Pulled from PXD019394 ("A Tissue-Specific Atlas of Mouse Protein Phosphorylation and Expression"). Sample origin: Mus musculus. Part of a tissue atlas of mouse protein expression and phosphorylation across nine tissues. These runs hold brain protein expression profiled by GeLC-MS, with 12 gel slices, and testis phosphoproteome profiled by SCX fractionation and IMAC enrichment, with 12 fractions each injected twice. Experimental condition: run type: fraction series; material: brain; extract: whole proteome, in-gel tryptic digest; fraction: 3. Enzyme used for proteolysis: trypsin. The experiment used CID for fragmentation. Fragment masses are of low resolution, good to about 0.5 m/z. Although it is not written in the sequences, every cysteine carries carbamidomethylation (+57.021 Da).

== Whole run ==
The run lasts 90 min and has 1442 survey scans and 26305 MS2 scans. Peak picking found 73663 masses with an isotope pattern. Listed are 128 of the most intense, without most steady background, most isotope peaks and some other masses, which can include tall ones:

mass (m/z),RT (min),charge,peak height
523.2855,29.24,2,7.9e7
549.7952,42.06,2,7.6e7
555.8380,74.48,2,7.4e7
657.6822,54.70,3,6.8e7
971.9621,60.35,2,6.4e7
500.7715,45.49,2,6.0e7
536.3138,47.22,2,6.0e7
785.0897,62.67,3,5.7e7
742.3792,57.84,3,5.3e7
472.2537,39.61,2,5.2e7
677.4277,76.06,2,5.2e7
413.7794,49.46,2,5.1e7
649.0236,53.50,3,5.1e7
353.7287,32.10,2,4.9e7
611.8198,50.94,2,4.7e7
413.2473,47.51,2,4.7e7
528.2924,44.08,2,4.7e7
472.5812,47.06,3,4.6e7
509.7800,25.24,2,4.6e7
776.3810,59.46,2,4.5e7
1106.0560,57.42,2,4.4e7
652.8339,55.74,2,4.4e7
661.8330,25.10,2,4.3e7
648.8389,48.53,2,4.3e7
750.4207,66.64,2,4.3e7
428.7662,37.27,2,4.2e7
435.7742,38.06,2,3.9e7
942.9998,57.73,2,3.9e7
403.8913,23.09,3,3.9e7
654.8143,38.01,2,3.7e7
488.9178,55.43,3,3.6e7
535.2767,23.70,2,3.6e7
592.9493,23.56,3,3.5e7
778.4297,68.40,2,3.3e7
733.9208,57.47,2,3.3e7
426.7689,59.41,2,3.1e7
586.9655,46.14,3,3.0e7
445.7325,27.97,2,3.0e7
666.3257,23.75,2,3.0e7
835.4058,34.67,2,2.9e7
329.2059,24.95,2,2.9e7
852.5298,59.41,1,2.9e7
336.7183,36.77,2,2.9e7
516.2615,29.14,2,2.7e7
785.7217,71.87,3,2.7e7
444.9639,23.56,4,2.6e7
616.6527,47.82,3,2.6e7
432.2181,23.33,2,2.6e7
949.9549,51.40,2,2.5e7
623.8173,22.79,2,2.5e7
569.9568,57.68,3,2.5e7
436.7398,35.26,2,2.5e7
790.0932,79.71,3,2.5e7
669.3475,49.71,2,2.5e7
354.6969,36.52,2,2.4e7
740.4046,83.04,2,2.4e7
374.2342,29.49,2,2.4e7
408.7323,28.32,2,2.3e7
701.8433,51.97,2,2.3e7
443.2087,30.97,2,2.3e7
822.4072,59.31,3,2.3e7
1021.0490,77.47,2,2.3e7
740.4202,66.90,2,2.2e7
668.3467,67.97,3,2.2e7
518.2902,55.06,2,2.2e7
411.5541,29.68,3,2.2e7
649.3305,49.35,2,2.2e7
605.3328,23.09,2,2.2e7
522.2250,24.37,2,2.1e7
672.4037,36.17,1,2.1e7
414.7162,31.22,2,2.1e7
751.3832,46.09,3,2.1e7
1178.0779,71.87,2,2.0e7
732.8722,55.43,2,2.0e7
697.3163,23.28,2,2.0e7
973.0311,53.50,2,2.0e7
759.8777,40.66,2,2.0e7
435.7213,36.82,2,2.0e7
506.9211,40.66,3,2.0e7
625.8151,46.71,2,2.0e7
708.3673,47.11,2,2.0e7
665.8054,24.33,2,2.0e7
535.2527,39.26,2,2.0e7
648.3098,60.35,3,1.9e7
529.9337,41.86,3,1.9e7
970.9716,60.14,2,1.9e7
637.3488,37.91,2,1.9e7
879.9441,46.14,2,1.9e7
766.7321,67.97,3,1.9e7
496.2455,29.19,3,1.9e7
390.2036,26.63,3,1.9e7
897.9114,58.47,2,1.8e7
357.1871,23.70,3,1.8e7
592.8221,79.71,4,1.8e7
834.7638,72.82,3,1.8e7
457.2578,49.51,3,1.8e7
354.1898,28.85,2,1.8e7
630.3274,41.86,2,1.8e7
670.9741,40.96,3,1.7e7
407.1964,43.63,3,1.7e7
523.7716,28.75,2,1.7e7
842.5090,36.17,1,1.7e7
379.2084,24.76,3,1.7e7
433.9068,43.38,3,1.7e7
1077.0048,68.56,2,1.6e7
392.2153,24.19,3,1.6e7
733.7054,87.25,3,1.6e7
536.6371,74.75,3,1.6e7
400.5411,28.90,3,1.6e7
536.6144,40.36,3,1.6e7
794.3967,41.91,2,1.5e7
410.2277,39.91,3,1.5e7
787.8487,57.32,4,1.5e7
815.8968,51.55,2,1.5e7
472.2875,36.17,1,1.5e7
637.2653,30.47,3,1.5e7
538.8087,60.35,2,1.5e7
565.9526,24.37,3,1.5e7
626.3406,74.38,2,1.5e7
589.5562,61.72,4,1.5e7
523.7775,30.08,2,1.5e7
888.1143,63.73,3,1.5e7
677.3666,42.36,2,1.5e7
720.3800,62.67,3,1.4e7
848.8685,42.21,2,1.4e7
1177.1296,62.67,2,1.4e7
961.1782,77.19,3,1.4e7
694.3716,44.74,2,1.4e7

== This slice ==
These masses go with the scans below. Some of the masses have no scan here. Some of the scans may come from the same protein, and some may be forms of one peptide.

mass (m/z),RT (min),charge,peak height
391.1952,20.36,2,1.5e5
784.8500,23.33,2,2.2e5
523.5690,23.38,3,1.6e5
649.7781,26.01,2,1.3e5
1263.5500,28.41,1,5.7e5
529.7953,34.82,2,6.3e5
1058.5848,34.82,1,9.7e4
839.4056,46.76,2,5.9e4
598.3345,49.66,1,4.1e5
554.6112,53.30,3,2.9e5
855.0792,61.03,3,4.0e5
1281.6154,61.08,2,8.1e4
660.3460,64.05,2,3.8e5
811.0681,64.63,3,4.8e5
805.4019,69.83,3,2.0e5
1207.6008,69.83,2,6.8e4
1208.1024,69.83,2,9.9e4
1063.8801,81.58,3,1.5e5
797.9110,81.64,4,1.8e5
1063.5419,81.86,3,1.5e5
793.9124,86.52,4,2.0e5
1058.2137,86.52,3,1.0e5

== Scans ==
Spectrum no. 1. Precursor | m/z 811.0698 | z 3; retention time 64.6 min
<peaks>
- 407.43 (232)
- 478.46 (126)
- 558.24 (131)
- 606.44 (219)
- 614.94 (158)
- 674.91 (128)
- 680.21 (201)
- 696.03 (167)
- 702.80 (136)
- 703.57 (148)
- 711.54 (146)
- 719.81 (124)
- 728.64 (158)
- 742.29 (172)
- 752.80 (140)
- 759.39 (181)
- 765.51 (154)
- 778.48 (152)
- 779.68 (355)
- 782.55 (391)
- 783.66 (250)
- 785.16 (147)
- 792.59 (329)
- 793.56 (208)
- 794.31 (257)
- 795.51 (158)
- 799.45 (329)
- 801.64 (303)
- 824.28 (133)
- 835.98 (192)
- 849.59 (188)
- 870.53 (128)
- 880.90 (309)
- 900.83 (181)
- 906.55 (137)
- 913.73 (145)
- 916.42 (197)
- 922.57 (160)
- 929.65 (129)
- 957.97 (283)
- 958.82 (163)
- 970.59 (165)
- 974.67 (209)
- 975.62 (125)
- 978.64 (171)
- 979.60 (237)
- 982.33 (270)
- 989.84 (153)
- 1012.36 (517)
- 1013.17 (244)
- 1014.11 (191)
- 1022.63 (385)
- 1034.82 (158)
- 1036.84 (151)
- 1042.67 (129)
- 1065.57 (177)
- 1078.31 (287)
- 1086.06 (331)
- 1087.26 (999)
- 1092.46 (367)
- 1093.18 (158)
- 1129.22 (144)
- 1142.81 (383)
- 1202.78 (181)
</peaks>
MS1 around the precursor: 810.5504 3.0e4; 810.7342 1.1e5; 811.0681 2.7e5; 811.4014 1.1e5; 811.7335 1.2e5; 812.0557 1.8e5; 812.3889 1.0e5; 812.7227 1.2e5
Sequence: FVLNLSTAQVEYSEDQQAM(ox)LK with an M+1 precursor (very strong, 99%)
Protein: Kinesin-like protein KIF1A (Kif1a, P33173)
Fragment annotation: 407.43 y3, 478.46 y4, 606.44 y5, 849.59 y7, 978.64 y8, 1065.57 y9, 614.94 y10^2, 922.57 y16^2, 1092.46 y19^2, 974.67 b9, 1202.78 b11, 1012.36 b18^2, 1086.06 b19^2, 782.55 b14-H2O^2, 975.62 b9 13C

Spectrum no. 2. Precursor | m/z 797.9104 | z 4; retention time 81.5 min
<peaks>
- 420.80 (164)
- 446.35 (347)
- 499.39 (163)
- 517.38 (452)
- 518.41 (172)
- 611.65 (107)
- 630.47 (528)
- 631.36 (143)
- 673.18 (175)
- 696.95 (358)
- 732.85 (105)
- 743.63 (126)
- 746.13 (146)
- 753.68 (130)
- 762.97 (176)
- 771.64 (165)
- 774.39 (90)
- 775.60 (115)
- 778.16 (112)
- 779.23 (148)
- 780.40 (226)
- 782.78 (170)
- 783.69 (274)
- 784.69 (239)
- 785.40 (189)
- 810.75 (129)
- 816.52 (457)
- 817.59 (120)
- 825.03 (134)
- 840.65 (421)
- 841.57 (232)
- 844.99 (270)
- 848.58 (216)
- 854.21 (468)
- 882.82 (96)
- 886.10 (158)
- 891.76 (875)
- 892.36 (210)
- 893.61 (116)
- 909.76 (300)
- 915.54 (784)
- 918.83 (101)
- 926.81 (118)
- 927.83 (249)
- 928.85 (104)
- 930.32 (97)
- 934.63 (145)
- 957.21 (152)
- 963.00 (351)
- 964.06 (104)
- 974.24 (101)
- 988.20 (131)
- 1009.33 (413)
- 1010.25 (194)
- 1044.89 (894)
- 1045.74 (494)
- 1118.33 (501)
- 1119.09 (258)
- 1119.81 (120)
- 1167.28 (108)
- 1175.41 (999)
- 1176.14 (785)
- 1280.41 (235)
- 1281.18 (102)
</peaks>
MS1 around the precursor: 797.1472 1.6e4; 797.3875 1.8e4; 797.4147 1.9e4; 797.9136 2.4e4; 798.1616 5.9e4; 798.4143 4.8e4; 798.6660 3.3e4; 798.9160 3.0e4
Sequence: GILLQANSDKDM(ox)HDWLYAFNPLLAGTIR (strong, 90%)
Protein: Kinesin-like protein KIF1A (Kif1a, P33173)
Fragment annotation: 446.35 y4, 517.38 y5, 630.47 y6, 743.63 y7, 840.65 y8, 420.80 y8^2, 778.16 b14^2, 927.83 b16^2, 1009.33 b17^2, 696.95 b18^3, 1118.33 b19^2, 1175.41 b20^2, 816.52 b21^3, 1280.41 b22^2, 854.21 b22^3, 891.76 b23^3, 915.54 b24^3, 499.39 y5-H2O, 780.40 b8-NH3, 1044.89 b18^2 or y27^3, 518.41 y5 13C, 631.36 y6 13C, 841.57 y8 13C

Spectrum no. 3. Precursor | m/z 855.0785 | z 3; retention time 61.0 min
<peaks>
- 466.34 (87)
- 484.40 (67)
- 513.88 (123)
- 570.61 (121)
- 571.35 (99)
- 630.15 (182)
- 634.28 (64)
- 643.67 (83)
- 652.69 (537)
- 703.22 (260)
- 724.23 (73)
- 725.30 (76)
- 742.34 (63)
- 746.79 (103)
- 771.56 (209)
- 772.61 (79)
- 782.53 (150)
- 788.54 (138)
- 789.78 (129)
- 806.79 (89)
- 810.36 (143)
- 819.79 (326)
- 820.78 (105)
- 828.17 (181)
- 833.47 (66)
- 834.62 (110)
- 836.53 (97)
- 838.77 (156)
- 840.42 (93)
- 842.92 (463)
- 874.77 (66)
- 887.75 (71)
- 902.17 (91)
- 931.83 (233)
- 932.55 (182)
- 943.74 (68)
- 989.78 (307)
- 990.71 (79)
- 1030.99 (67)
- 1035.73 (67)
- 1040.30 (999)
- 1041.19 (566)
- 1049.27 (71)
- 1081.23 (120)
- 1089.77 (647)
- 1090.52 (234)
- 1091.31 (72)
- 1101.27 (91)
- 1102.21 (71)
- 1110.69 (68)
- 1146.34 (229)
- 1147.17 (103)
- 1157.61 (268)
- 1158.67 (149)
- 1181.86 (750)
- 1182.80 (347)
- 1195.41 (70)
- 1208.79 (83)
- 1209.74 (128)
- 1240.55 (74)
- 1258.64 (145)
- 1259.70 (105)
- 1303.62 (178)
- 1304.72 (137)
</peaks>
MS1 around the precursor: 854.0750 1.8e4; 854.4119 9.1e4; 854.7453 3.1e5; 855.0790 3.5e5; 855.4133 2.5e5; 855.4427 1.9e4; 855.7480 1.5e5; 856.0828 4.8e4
Sequence: DPSM(ox)SPLGAATLTPSSTCPSLIEGR with an M+2 precursor (weak, 50%)
Protein: Kinesin-like protein KIF1A (Kif1a, P33173), if the peptide is right
Fragment annotation: 771.56 y7, 466.34 y8^2, 1303.62 y12, 652.69 y12^2, 703.22 y13^2, 810.36 y15^2, 1157.61 b12, 1258.64 b13, 630.15 b13^2, 1101.27 b22^2, 1049.27 y21-H2O^2, 1240.55 b13-H2O, 1035.73 b21-H2O^2, 772.61 y7 13C, 1158.67 b12 13C, 1259.70 b13 13C, 1304.72 y12 13C

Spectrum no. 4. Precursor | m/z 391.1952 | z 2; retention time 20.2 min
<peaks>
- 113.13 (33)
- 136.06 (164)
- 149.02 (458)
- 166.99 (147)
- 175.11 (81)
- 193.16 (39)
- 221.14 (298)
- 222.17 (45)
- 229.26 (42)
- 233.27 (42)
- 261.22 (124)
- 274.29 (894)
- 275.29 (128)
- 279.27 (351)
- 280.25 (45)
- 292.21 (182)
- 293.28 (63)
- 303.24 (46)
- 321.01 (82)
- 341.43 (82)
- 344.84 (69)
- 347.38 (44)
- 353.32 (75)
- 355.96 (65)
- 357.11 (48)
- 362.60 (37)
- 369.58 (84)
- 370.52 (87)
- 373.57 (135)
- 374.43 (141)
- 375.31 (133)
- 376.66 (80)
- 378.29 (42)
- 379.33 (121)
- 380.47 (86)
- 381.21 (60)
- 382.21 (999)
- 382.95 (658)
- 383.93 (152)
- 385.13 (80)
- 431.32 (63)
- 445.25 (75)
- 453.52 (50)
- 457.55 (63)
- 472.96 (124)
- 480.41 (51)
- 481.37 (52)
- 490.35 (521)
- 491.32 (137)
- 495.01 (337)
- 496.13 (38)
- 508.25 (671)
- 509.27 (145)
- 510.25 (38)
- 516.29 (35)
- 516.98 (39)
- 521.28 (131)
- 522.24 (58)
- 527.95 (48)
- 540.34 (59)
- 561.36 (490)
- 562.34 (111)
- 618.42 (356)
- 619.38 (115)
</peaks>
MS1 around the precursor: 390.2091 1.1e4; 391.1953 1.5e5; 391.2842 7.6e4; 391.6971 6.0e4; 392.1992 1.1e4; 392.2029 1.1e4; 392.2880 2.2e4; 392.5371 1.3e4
Sequence: YGATDVR (strong, 95%)
Protein: Kinesin-like protein KIF1A (Kif1a, P33173)
Fragment annotation: 175.11 y1, 274.29 y2, 490.35 y4, 561.36 y5, 618.42 y6, 221.14 b2, 292.21 b3, 508.25 b5, 193.16 a2, 382.21 precursor-H2O^2, 491.32 y4 13C, 509.27 b5 13C, 562.34 y5 13C, 619.38 y6 13C

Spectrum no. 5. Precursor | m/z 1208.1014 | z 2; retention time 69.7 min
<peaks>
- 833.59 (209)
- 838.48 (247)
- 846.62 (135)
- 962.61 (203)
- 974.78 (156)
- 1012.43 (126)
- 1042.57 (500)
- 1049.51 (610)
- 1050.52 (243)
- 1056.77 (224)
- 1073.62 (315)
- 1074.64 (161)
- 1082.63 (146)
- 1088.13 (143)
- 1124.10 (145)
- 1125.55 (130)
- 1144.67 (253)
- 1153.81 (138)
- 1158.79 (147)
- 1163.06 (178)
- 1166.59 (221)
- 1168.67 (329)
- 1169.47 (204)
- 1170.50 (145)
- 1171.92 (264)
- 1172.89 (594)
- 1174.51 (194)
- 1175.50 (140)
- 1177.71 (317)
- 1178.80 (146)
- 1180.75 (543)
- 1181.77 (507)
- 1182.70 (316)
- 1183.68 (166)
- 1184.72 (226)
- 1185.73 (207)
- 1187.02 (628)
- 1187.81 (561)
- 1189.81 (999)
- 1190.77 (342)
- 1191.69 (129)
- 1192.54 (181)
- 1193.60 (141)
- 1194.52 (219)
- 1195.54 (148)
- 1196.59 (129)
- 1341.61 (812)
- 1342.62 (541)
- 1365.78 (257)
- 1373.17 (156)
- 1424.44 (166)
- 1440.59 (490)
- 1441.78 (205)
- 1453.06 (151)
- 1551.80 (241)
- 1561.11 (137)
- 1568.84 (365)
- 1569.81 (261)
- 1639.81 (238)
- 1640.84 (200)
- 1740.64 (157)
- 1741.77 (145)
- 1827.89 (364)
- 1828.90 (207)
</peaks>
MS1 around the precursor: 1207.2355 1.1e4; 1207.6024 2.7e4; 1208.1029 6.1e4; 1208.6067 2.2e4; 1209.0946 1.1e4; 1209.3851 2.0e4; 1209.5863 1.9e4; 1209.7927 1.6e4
Sequence: FVLNLSTAQVEYSEDQQAMLK with an M+1 precursor (strong, 90%)
Protein: Kinesin-like protein KIF1A (Kif1a, P33173)
Fragment annotation: 962.61 y8, 1049.51 y9, 1341.61 y11, 1440.59 y12, 1568.84 y13, 1639.81 y14, 1827.89 y16, 846.62 b8, 1073.62 b10, 1365.78 b12, 1194.52 y10-H2O, 1184.72 b11-H2O, 1050.52 y9 13C, 1074.64 b10 13C, 1185.73 b11-H2O 13C, 1342.62 y11 13C, 1441.78 y12 13C, 1569.81 y13 13C, 1640.84 y14 13C, 1828.90 y16 13C

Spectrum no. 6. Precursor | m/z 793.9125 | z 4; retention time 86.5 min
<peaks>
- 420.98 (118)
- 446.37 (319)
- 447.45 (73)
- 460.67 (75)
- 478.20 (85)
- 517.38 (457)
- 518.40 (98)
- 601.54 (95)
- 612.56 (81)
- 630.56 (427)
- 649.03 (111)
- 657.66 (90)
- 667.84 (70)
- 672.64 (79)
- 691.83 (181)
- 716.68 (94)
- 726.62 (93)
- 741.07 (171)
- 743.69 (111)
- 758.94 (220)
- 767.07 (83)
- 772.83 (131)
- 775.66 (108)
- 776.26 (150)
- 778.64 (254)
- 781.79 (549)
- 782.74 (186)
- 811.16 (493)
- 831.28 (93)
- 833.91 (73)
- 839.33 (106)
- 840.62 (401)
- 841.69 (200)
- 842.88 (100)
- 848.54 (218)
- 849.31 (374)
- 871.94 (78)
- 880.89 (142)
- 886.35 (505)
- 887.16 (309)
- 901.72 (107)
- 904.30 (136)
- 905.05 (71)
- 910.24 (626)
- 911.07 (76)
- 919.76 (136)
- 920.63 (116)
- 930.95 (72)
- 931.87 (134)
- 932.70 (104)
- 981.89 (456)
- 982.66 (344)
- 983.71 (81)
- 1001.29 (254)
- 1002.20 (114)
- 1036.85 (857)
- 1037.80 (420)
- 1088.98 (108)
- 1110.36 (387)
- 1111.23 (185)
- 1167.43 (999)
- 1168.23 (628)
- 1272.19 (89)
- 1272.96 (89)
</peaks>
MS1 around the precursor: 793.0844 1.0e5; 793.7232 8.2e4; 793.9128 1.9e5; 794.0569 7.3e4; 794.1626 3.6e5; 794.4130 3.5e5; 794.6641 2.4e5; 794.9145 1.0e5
Relative to scan 2, this peptide measures about 15.99 Da lighter. The peaks in common include that scan's y4, y5, y6, y7, y8 and y8^2. Moved by the same mass, divided by the ion's charge: scan 2's b16^2 to 919.76, b19^2 to 1110.36, b20^2 to 1167.43, b21^3 to 811.16, b22^2 to 1272.19.
Sequence: GILLQANSDKDMHDWLYAFNPLLAGTIR (strong, 90%)
Protein: Kinesin-like protein KIF1A (Kif1a, P33173)
Fragment annotation: 446.37 y4, 517.38 y5, 630.56 y6, 743.69 y7, 840.62 y8, 420.98 y8^2, 919.76 b16^2, 1036.85 b18^2, 1110.36 b19^2, 1167.43 b20^2, 778.64 b20^3, 811.16 b21^3, 1272.19 b22^2, 886.35 b23^3, 910.24 b24^3, 726.62 y7-NH3, 447.45 y4 13C, 518.40 y5 13C, 841.69 y8 13C

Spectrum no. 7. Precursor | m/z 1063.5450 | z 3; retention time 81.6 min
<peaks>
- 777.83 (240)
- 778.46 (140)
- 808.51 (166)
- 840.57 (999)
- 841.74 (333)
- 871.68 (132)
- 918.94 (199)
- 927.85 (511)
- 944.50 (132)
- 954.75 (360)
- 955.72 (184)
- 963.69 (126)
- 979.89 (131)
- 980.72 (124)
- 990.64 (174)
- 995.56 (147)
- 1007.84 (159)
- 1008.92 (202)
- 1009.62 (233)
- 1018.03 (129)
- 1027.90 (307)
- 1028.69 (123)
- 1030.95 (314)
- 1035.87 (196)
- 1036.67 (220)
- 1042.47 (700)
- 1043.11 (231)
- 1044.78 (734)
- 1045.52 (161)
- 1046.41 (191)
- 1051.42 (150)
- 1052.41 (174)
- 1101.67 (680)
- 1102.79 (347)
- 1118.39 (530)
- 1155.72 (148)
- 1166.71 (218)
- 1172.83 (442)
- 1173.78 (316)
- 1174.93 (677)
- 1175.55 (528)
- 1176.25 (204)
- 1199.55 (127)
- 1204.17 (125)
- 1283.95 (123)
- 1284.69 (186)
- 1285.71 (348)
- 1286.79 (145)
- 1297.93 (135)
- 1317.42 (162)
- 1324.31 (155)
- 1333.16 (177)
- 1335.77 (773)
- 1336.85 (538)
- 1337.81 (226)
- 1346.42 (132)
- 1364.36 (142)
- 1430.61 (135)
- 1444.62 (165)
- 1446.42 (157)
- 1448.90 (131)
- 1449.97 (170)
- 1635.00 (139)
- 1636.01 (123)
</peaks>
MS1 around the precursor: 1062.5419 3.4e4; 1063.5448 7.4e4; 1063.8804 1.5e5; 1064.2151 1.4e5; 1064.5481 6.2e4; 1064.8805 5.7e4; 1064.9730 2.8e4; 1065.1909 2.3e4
Same neutral mass as scan 2, in a different charge state and at about the same time. Shared peaks include scan 2's b16^2, b19^2, b20^2 and y8.
Sequence: GILLQANSDKDM(ox)HDWLYAFNPLLAGTIR (strong, 90%)
Protein: Kinesin-like protein KIF1A (Kif1a, P33173)
Fragment annotation: 840.57 y8, 954.75 y9, 1101.67 y10, 1172.83 y11, 1335.77 y12, 1448.90 y13, 1635.00 y14, 927.85 b16^2, 1118.39 b19^2, 1174.93 b20^2, 1284.69 b12-H2O, 1044.78 b18^2 or y27^3, 1155.72 b11 or y11-NH3, 841.74 y8 13C, 955.72 y9 13C, 1102.79 y10 13C, 1173.78 y11 13C, 1636.01 y14 13C

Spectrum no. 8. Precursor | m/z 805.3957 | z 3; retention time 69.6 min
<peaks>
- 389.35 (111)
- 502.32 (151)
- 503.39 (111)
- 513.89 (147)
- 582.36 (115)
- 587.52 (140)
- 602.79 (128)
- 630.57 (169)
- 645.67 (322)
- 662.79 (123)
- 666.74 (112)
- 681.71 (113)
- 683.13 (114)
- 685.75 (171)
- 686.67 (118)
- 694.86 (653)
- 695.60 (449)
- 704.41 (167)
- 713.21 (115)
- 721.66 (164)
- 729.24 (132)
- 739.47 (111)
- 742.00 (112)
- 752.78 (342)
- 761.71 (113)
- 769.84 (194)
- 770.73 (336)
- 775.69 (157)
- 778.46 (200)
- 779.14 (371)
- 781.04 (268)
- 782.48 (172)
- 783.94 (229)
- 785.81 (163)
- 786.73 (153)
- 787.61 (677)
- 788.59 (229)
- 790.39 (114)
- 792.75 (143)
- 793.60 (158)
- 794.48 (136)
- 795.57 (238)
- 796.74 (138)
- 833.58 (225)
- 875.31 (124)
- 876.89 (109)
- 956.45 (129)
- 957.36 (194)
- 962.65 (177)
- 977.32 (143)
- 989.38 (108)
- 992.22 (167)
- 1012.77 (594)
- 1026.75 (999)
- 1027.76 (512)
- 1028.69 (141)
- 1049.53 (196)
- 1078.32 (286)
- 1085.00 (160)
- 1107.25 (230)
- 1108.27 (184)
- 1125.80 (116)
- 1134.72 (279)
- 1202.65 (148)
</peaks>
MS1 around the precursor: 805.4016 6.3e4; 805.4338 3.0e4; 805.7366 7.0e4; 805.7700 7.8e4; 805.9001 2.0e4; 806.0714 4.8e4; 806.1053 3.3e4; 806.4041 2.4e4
Sequence: FVLNLSTAQVEYSEDQQAMLK (strong, 90%)
Protein: Kinesin-like protein KIF1A (Kif1a, P33173)
Fragment annotation: 833.58 y7, 962.65 y8, 1049.53 y9, 1085.00 y19^2, 587.52 b5, 775.69 b7, 1202.65 b11, 977.32 b17^2, 1012.77 b18^2, 1078.32 b19^2

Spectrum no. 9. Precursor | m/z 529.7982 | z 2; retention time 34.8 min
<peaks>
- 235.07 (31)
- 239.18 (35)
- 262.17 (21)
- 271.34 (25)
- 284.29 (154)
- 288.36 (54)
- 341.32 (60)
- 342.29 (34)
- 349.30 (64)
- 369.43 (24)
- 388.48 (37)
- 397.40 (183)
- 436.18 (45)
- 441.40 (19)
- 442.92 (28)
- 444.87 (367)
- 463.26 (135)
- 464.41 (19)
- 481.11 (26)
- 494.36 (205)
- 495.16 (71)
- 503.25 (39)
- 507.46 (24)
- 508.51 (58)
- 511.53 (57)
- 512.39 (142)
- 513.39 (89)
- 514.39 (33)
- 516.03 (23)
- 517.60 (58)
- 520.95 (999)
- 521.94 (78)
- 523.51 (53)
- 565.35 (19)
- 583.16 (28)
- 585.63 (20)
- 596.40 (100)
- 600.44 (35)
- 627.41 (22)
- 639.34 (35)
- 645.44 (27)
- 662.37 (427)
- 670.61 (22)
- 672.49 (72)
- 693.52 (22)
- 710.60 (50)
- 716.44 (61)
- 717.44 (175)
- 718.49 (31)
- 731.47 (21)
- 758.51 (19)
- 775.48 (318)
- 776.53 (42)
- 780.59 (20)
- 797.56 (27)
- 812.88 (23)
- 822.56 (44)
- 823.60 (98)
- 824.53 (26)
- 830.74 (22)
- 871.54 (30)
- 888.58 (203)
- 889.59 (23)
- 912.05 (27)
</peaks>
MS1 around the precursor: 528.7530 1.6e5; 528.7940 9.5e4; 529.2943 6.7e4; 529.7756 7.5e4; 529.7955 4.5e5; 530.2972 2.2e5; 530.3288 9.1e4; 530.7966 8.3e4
Sequence: GILLQANSDK (very strong, 99%)
Protein: Kinesin-like protein KIF1A (Kif1a, P33173)
Fragment annotation: 262.17 y2, 349.30 y3, 463.26 y4, 662.37 y6, 775.48 y7, 888.58 y8, 444.87 y8^2, 284.29 b3, 397.40 b4, 596.40 b6, 710.60 b7, 797.56 b8, 645.44 y6-NH3, 871.54 y8-NH3, 507.46 b5-H2O, 693.52 b7-NH3, 780.59 b8-NH3, 369.43 a4, 520.95 precursor-H2O^2, 464.41 y4 13C, 776.53 y7 13C, 889.59 y8 13C

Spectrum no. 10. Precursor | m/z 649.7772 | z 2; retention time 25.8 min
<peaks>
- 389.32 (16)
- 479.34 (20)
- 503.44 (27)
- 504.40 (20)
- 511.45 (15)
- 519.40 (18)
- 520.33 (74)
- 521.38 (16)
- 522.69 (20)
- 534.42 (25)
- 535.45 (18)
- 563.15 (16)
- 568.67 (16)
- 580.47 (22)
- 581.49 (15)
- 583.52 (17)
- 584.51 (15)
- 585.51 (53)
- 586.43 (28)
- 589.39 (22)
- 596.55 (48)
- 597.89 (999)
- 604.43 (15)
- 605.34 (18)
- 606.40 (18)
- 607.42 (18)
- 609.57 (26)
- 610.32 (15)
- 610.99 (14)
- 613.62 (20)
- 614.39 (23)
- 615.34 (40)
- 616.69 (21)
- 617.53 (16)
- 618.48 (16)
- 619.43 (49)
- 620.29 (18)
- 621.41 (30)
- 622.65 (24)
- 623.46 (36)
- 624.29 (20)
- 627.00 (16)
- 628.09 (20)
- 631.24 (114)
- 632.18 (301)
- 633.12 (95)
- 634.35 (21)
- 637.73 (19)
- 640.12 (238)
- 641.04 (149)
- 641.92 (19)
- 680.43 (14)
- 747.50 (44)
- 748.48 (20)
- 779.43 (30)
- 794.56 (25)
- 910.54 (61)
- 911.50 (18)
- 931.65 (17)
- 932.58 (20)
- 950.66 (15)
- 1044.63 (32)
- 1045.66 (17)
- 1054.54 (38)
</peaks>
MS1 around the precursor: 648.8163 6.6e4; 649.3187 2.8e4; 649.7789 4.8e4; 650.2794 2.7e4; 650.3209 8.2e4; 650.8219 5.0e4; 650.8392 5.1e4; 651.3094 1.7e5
Sequence: DEGSYQVDETR (strong, 90%)
Protein: Neurexin-3 (Nrxn3, Q6P9K9)
Fragment annotation: 520.33 y4, 619.43 y5, 747.50 y6, 910.54 y7, 1054.54 y9, 779.43 b7, 534.42 b5-H2O, 521.38 y4 13C, 620.29 y5 13C, 748.48 y6 13C, 911.50 y7 13C

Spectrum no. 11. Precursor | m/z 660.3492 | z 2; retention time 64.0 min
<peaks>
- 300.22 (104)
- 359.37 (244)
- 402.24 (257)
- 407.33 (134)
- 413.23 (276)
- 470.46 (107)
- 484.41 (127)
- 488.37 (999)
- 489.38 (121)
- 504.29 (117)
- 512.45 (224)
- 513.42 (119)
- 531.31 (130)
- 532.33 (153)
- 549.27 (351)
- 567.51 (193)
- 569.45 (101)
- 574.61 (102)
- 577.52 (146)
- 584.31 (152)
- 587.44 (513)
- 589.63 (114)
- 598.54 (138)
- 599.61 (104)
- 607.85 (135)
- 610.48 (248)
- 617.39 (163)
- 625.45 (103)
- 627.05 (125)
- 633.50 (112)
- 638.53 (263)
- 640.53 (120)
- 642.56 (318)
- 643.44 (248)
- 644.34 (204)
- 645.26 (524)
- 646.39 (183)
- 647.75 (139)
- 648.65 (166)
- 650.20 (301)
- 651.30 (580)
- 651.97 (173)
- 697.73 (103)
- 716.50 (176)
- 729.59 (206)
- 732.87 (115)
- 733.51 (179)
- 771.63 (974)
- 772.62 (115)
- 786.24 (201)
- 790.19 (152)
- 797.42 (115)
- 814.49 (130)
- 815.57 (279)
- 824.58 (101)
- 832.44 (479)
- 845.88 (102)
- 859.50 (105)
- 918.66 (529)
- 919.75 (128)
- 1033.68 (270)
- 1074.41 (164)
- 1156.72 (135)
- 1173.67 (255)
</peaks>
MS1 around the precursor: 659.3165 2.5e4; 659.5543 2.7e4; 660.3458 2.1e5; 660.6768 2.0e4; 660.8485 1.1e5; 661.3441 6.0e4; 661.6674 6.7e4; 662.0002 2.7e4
Sequence: DGNDFIAVELVK (very strong, 99%)
Protein: Neurexin-3 (Nrxn3, Q6P9K9)
Fragment annotation: 359.37 y3, 488.37 y4, 587.44 y5, 771.63 y7, 918.66 y8, 1033.68 y9, 574.61 y10^2, 402.24 b4, 549.27 b5, 733.51 b7, 832.44 b8, 1173.67 b11, 569.45 y5-H2O, 531.31 b5-H2O, 532.33 b5-NH3, 814.49 b8-H2O, 1156.72 b11-NH3, 651.30 precursor-H2O^2, 489.38 y4 13C, 772.62 y7 13C, 919.75 y8 13C

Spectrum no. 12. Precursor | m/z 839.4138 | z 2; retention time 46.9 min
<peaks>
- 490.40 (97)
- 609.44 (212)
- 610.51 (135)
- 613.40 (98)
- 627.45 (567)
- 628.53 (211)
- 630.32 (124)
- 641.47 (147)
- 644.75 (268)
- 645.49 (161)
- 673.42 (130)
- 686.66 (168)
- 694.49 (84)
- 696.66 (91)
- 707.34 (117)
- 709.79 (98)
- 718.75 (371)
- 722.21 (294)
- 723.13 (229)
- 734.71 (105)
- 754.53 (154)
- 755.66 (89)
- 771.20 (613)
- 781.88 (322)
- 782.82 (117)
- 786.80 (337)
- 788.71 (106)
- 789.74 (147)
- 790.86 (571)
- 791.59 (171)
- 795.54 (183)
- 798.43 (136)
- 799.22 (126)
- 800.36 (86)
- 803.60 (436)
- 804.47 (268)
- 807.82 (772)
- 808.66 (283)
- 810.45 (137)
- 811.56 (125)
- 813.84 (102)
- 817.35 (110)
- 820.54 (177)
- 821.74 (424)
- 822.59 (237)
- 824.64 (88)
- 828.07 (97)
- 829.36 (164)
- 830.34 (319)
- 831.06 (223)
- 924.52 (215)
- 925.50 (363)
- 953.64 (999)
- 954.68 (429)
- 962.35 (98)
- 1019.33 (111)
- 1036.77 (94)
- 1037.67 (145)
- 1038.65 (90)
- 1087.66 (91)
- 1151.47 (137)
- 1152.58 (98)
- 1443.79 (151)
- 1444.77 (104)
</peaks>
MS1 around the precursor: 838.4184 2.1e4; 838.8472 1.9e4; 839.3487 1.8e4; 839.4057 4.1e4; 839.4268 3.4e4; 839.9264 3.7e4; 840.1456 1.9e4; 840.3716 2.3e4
Sequence: LEFHNIETGIM(ox)TEK (strong, 90%)
Protein: Neurexin-3 (Nrxn3, Q6P9K9)
Fragment annotation: 694.49 y6, 795.54 y7, 924.52 y8, 1037.67 y9, 1151.47 y10, 718.75 y12^2, 641.47 b5, 754.53 b6, 613.40 a5, 830.34 precursor-H2O^2, 755.66 b6 13C, 1038.65 y9 13C, 1152.58 y10 13C

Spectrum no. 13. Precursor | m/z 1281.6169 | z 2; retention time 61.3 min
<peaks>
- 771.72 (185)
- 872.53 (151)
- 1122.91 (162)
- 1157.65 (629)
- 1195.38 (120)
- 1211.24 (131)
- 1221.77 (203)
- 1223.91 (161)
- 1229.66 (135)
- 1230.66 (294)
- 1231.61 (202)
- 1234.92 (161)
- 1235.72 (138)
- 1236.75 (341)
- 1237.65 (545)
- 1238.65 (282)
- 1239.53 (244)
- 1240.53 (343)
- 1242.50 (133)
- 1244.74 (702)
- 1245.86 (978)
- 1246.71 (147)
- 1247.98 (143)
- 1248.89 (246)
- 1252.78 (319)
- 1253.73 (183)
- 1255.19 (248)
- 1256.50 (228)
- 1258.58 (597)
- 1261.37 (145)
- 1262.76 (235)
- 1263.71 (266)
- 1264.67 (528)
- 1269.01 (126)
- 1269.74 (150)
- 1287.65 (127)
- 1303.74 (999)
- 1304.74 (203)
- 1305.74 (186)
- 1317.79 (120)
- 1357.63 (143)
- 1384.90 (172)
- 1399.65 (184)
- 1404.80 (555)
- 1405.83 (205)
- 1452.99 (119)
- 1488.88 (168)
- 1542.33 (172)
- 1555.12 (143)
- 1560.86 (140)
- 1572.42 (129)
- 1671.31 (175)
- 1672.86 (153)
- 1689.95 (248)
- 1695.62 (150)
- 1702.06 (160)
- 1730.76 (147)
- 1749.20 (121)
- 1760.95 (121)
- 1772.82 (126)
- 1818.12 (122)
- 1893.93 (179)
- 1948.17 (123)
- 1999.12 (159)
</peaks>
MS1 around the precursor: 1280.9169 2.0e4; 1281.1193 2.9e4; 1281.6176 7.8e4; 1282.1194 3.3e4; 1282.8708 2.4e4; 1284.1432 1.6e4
Sequence: DPSM(ox)SPLGAATLTPSSTCPSLIEGR with an M+1 precursor (strong, 85%)
Protein: Kinesin-like protein KIF1A (Kif1a, P33173)
Fragment annotation: 1303.74 y12, 1404.80 y13, 1689.95 y16, 1760.95 y17, 1818.12 y18, 1223.91 y24^2, 872.53 b9, 1157.65 b12, 1258.58 b13, 1672.86 y16-NH3, 1772.82 b18-H2O, 1230.66 a13, 1304.74 y12 13C, 1405.83 y13 13C

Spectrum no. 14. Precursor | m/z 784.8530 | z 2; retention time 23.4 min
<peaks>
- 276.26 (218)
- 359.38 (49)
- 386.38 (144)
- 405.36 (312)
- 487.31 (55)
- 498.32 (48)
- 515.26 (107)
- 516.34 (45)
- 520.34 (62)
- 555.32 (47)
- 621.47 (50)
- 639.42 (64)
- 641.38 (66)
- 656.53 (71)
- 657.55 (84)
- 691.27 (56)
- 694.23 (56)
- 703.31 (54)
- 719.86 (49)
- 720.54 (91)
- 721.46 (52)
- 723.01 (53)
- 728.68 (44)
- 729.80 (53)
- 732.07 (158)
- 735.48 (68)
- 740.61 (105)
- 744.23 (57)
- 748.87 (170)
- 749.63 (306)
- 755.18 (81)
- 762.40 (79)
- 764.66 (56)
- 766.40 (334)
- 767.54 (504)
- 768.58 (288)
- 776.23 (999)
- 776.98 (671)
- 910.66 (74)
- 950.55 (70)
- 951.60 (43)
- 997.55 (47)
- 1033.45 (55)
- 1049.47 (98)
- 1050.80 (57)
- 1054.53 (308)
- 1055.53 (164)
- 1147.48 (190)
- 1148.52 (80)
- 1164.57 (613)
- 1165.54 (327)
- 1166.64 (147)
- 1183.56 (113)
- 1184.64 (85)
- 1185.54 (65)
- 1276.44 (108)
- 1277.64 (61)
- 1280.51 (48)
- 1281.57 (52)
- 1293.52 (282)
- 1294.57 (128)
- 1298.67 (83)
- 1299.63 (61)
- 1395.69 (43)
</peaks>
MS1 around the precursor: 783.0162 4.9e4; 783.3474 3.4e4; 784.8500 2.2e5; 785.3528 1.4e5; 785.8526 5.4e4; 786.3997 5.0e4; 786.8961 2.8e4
Relative to scan 10, the neutral mass is about 270.15 Da heavier. Recurring here: scan 10's y4 and y9. Moved by the same mass: scan 10's b7 to 1049.47 (b9 here).
Sequence: NRDEGSYQVDETR (very strong, 99%)
Protein: Neurexin-3 (Nrxn3, Q6P9K9)
Fragment annotation: 276.26 y2, 405.36 y3, 520.34 y4, 997.55 y8, 1054.53 y9, 1183.56 y10, 1298.67 y11, 386.38 b3, 515.26 b4, 950.55 b8, 1049.47 b9, 1164.57 b10, 1293.52 b11, 1280.51 y11-H2O, 1281.57 y11-NH3, 498.32 b4-NH3, 555.32 b5-NH3, 641.38 b6-H2O, 1147.48 b10-NH3, 487.31 a4, 776.23 precursor-H2O^2, 516.34 b4 13C, 951.60 b8 13C, 1055.53 y9 13C, 1148.52 b10-NH3 13C, 1165.54 b10 13C, 1184.64 y10 13C, 1294.57 b11 13C, 1299.63 y11 13C

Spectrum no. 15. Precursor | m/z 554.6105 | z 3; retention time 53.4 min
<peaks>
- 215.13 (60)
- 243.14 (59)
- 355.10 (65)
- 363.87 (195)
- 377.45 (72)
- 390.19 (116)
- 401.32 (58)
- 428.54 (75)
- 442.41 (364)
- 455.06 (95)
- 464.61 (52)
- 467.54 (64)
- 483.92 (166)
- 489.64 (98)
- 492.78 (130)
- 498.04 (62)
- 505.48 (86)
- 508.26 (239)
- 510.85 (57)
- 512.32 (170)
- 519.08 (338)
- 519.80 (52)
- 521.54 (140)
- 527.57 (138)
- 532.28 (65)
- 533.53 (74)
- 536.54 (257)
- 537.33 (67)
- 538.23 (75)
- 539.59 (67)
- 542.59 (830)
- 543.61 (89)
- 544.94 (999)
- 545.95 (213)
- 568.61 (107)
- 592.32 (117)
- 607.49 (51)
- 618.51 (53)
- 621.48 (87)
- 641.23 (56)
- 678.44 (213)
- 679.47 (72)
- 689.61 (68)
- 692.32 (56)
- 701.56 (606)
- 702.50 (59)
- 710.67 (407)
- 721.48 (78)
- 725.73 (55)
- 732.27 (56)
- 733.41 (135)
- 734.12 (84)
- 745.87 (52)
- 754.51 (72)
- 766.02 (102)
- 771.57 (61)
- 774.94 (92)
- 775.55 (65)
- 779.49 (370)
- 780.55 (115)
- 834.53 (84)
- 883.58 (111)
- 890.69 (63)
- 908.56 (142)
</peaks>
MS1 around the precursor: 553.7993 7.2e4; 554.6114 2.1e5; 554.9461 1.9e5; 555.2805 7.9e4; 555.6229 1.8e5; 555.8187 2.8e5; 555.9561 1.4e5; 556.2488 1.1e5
Compared with scan 12, this peptide measures about 16.00 Da lighter. Recurring here: scan 12's b6. Shifted by that mass, divided by the ion's charge: scan 12's y6 to 678.44, y7 to 779.49, y8 to 908.56, y12^2 to 710.67.
Sequence: LEFHNIETGIMTEK (very strong, 99%)
Protein: Neurexin-3 (Nrxn3, Q6P9K9)
Fragment annotation: 377.45 y3, 508.26 y4, 621.48 y5, 678.44 y6, 779.49 y7, 908.56 y8, 455.06 y8^2, 568.61 y10^2, 710.67 y12^2, 774.94 y13^2, 243.14 b2, 754.51 b6, 883.58 b7, 442.41 b7^2, 492.78 b8^2, 521.54 b9^2, 701.56 y12-H2O^2, 766.02 y13-H2O^2, 483.92 b8-H2O^2, 512.32 b9-H2O^2, 215.13 a2, 390.19 b3 or y7^2, 679.47 y6 13C, 780.55 y7 13C

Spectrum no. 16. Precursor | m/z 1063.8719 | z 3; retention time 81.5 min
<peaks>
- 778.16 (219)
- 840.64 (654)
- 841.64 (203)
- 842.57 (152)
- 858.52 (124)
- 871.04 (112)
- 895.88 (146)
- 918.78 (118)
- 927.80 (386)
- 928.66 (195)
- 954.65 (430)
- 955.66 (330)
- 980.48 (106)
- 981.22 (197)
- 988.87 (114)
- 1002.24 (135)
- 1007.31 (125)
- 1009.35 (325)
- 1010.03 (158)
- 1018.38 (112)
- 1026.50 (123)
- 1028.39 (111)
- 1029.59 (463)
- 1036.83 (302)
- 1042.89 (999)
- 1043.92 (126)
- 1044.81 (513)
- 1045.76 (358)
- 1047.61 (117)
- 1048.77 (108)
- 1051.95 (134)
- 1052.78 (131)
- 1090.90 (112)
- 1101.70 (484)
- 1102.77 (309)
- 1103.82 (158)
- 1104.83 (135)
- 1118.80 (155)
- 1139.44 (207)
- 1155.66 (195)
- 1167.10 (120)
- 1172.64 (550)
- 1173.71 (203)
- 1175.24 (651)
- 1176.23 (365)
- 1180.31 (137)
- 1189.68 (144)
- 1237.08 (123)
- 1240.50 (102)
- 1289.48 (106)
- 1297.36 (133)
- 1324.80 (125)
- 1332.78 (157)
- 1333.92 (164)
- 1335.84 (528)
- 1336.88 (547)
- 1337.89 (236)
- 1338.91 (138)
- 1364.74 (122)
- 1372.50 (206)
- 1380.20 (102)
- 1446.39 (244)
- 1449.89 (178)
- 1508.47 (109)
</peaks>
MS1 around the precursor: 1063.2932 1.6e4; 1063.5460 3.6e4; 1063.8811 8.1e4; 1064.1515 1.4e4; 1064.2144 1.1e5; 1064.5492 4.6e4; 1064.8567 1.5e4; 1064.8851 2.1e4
Sequence: GILLQAN(deam)SDKDM(ox)HDWLYAFNPLLAGTIR (very weak, 35%); or GILLQ(deam)ANSDKDM(ox)HDWLYAFNPLLAGTIR (very weak, 25%)
The doubt is over which residue is modified.
Protein: Kinesin-like protein KIF1A (Kif1a, P33173), if the peptide is right
Fragment annotation (top candidate): 840.64 y8, 954.65 y9, 1101.70 y10, 1172.64 y11, 1335.84 y12, 1139.44 y19^2, 1240.50 y21^2, 927.80 b16^2, 1009.35 b17^2, 1118.80 b19^2, 1508.47 b27^2, 841.64 y8 13C, 955.66 y9 13C, 1102.77 y10 13C, 1173.71 y11 13C

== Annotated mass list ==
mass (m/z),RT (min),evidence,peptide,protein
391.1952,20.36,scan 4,YGATDVR,Kif1a
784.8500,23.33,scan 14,NRDEGSYQVDETR,Nrxn3
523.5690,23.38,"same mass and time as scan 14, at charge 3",NRDEGSYQVDETR,Nrxn3
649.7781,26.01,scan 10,DEGSYQVDETR,Nrxn3
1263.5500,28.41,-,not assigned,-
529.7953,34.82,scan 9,GILLQANSDK,Kif1a
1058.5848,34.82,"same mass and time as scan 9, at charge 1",GILLQANSDK,Kif1a
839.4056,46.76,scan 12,LEFHNIETGIM(ox)TEK,Nrxn3
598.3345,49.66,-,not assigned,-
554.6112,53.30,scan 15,LEFHNIETGIMTEK,Nrxn3
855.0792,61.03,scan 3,DPSM(ox)SPLGAATLTPSSTCPSLIEGR with an M+2 precursor (only a guess),"Kif1a, if the peptide is right"
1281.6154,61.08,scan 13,DPSM(ox)SPLGAATLTPSSTCPSLIEGR with an M+1 precursor,Kif1a
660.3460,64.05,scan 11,DGNDFIAVELVK,Nrxn3
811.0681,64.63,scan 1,FVLNLSTAQVEYSEDQQAM(ox)LK with an M+1 precursor,Kif1a
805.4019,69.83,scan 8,FVLNLSTAQVEYSEDQQAMLK,Kif1a
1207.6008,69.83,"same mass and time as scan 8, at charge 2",FVLNLSTAQVEYSEDQQAMLK,Kif1a
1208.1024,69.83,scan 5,FVLNLSTAQVEYSEDQQAMLK with an M+1 precursor,Kif1a
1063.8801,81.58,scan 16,GILLQAN(deam)SDKDM(ox)HDWLYAFNPLLAGTIR (only a guess),"Kif1a, if the peptide is right"
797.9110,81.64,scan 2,GILLQANSDKDM(ox)HDWLYAFNPLLAGTIR,Kif1a
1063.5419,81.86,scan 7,GILLQANSDKDM(ox)HDWLYAFNPLLAGTIR,Kif1a
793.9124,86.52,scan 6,GILLQANSDKDMHDWLYAFNPLLAGTIR,Kif1a
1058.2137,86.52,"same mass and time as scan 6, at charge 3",GILLQANSDKDMHDWLYAFNPLLAGTIR,Kif1a

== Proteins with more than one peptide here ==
- Scans 1, 2, 4, 5, 6, 7, 8, 9 and 13: 5 peptides of Kinesin-like protein KIF1A (Kif1a, P33173). These scans cover residues 1496-1527, 1622-1642 and 1655-1682 of its 1695 residues. Scans 3 and 16 may belong here too.
- Scans 10, 11, 12, 14 and 15: 4 peptides of Neurexin-3 (Nrxn3, Q6P9K9). These scans cover residues 808-821, 914-925 and 1522-1534 of its 1571 residues.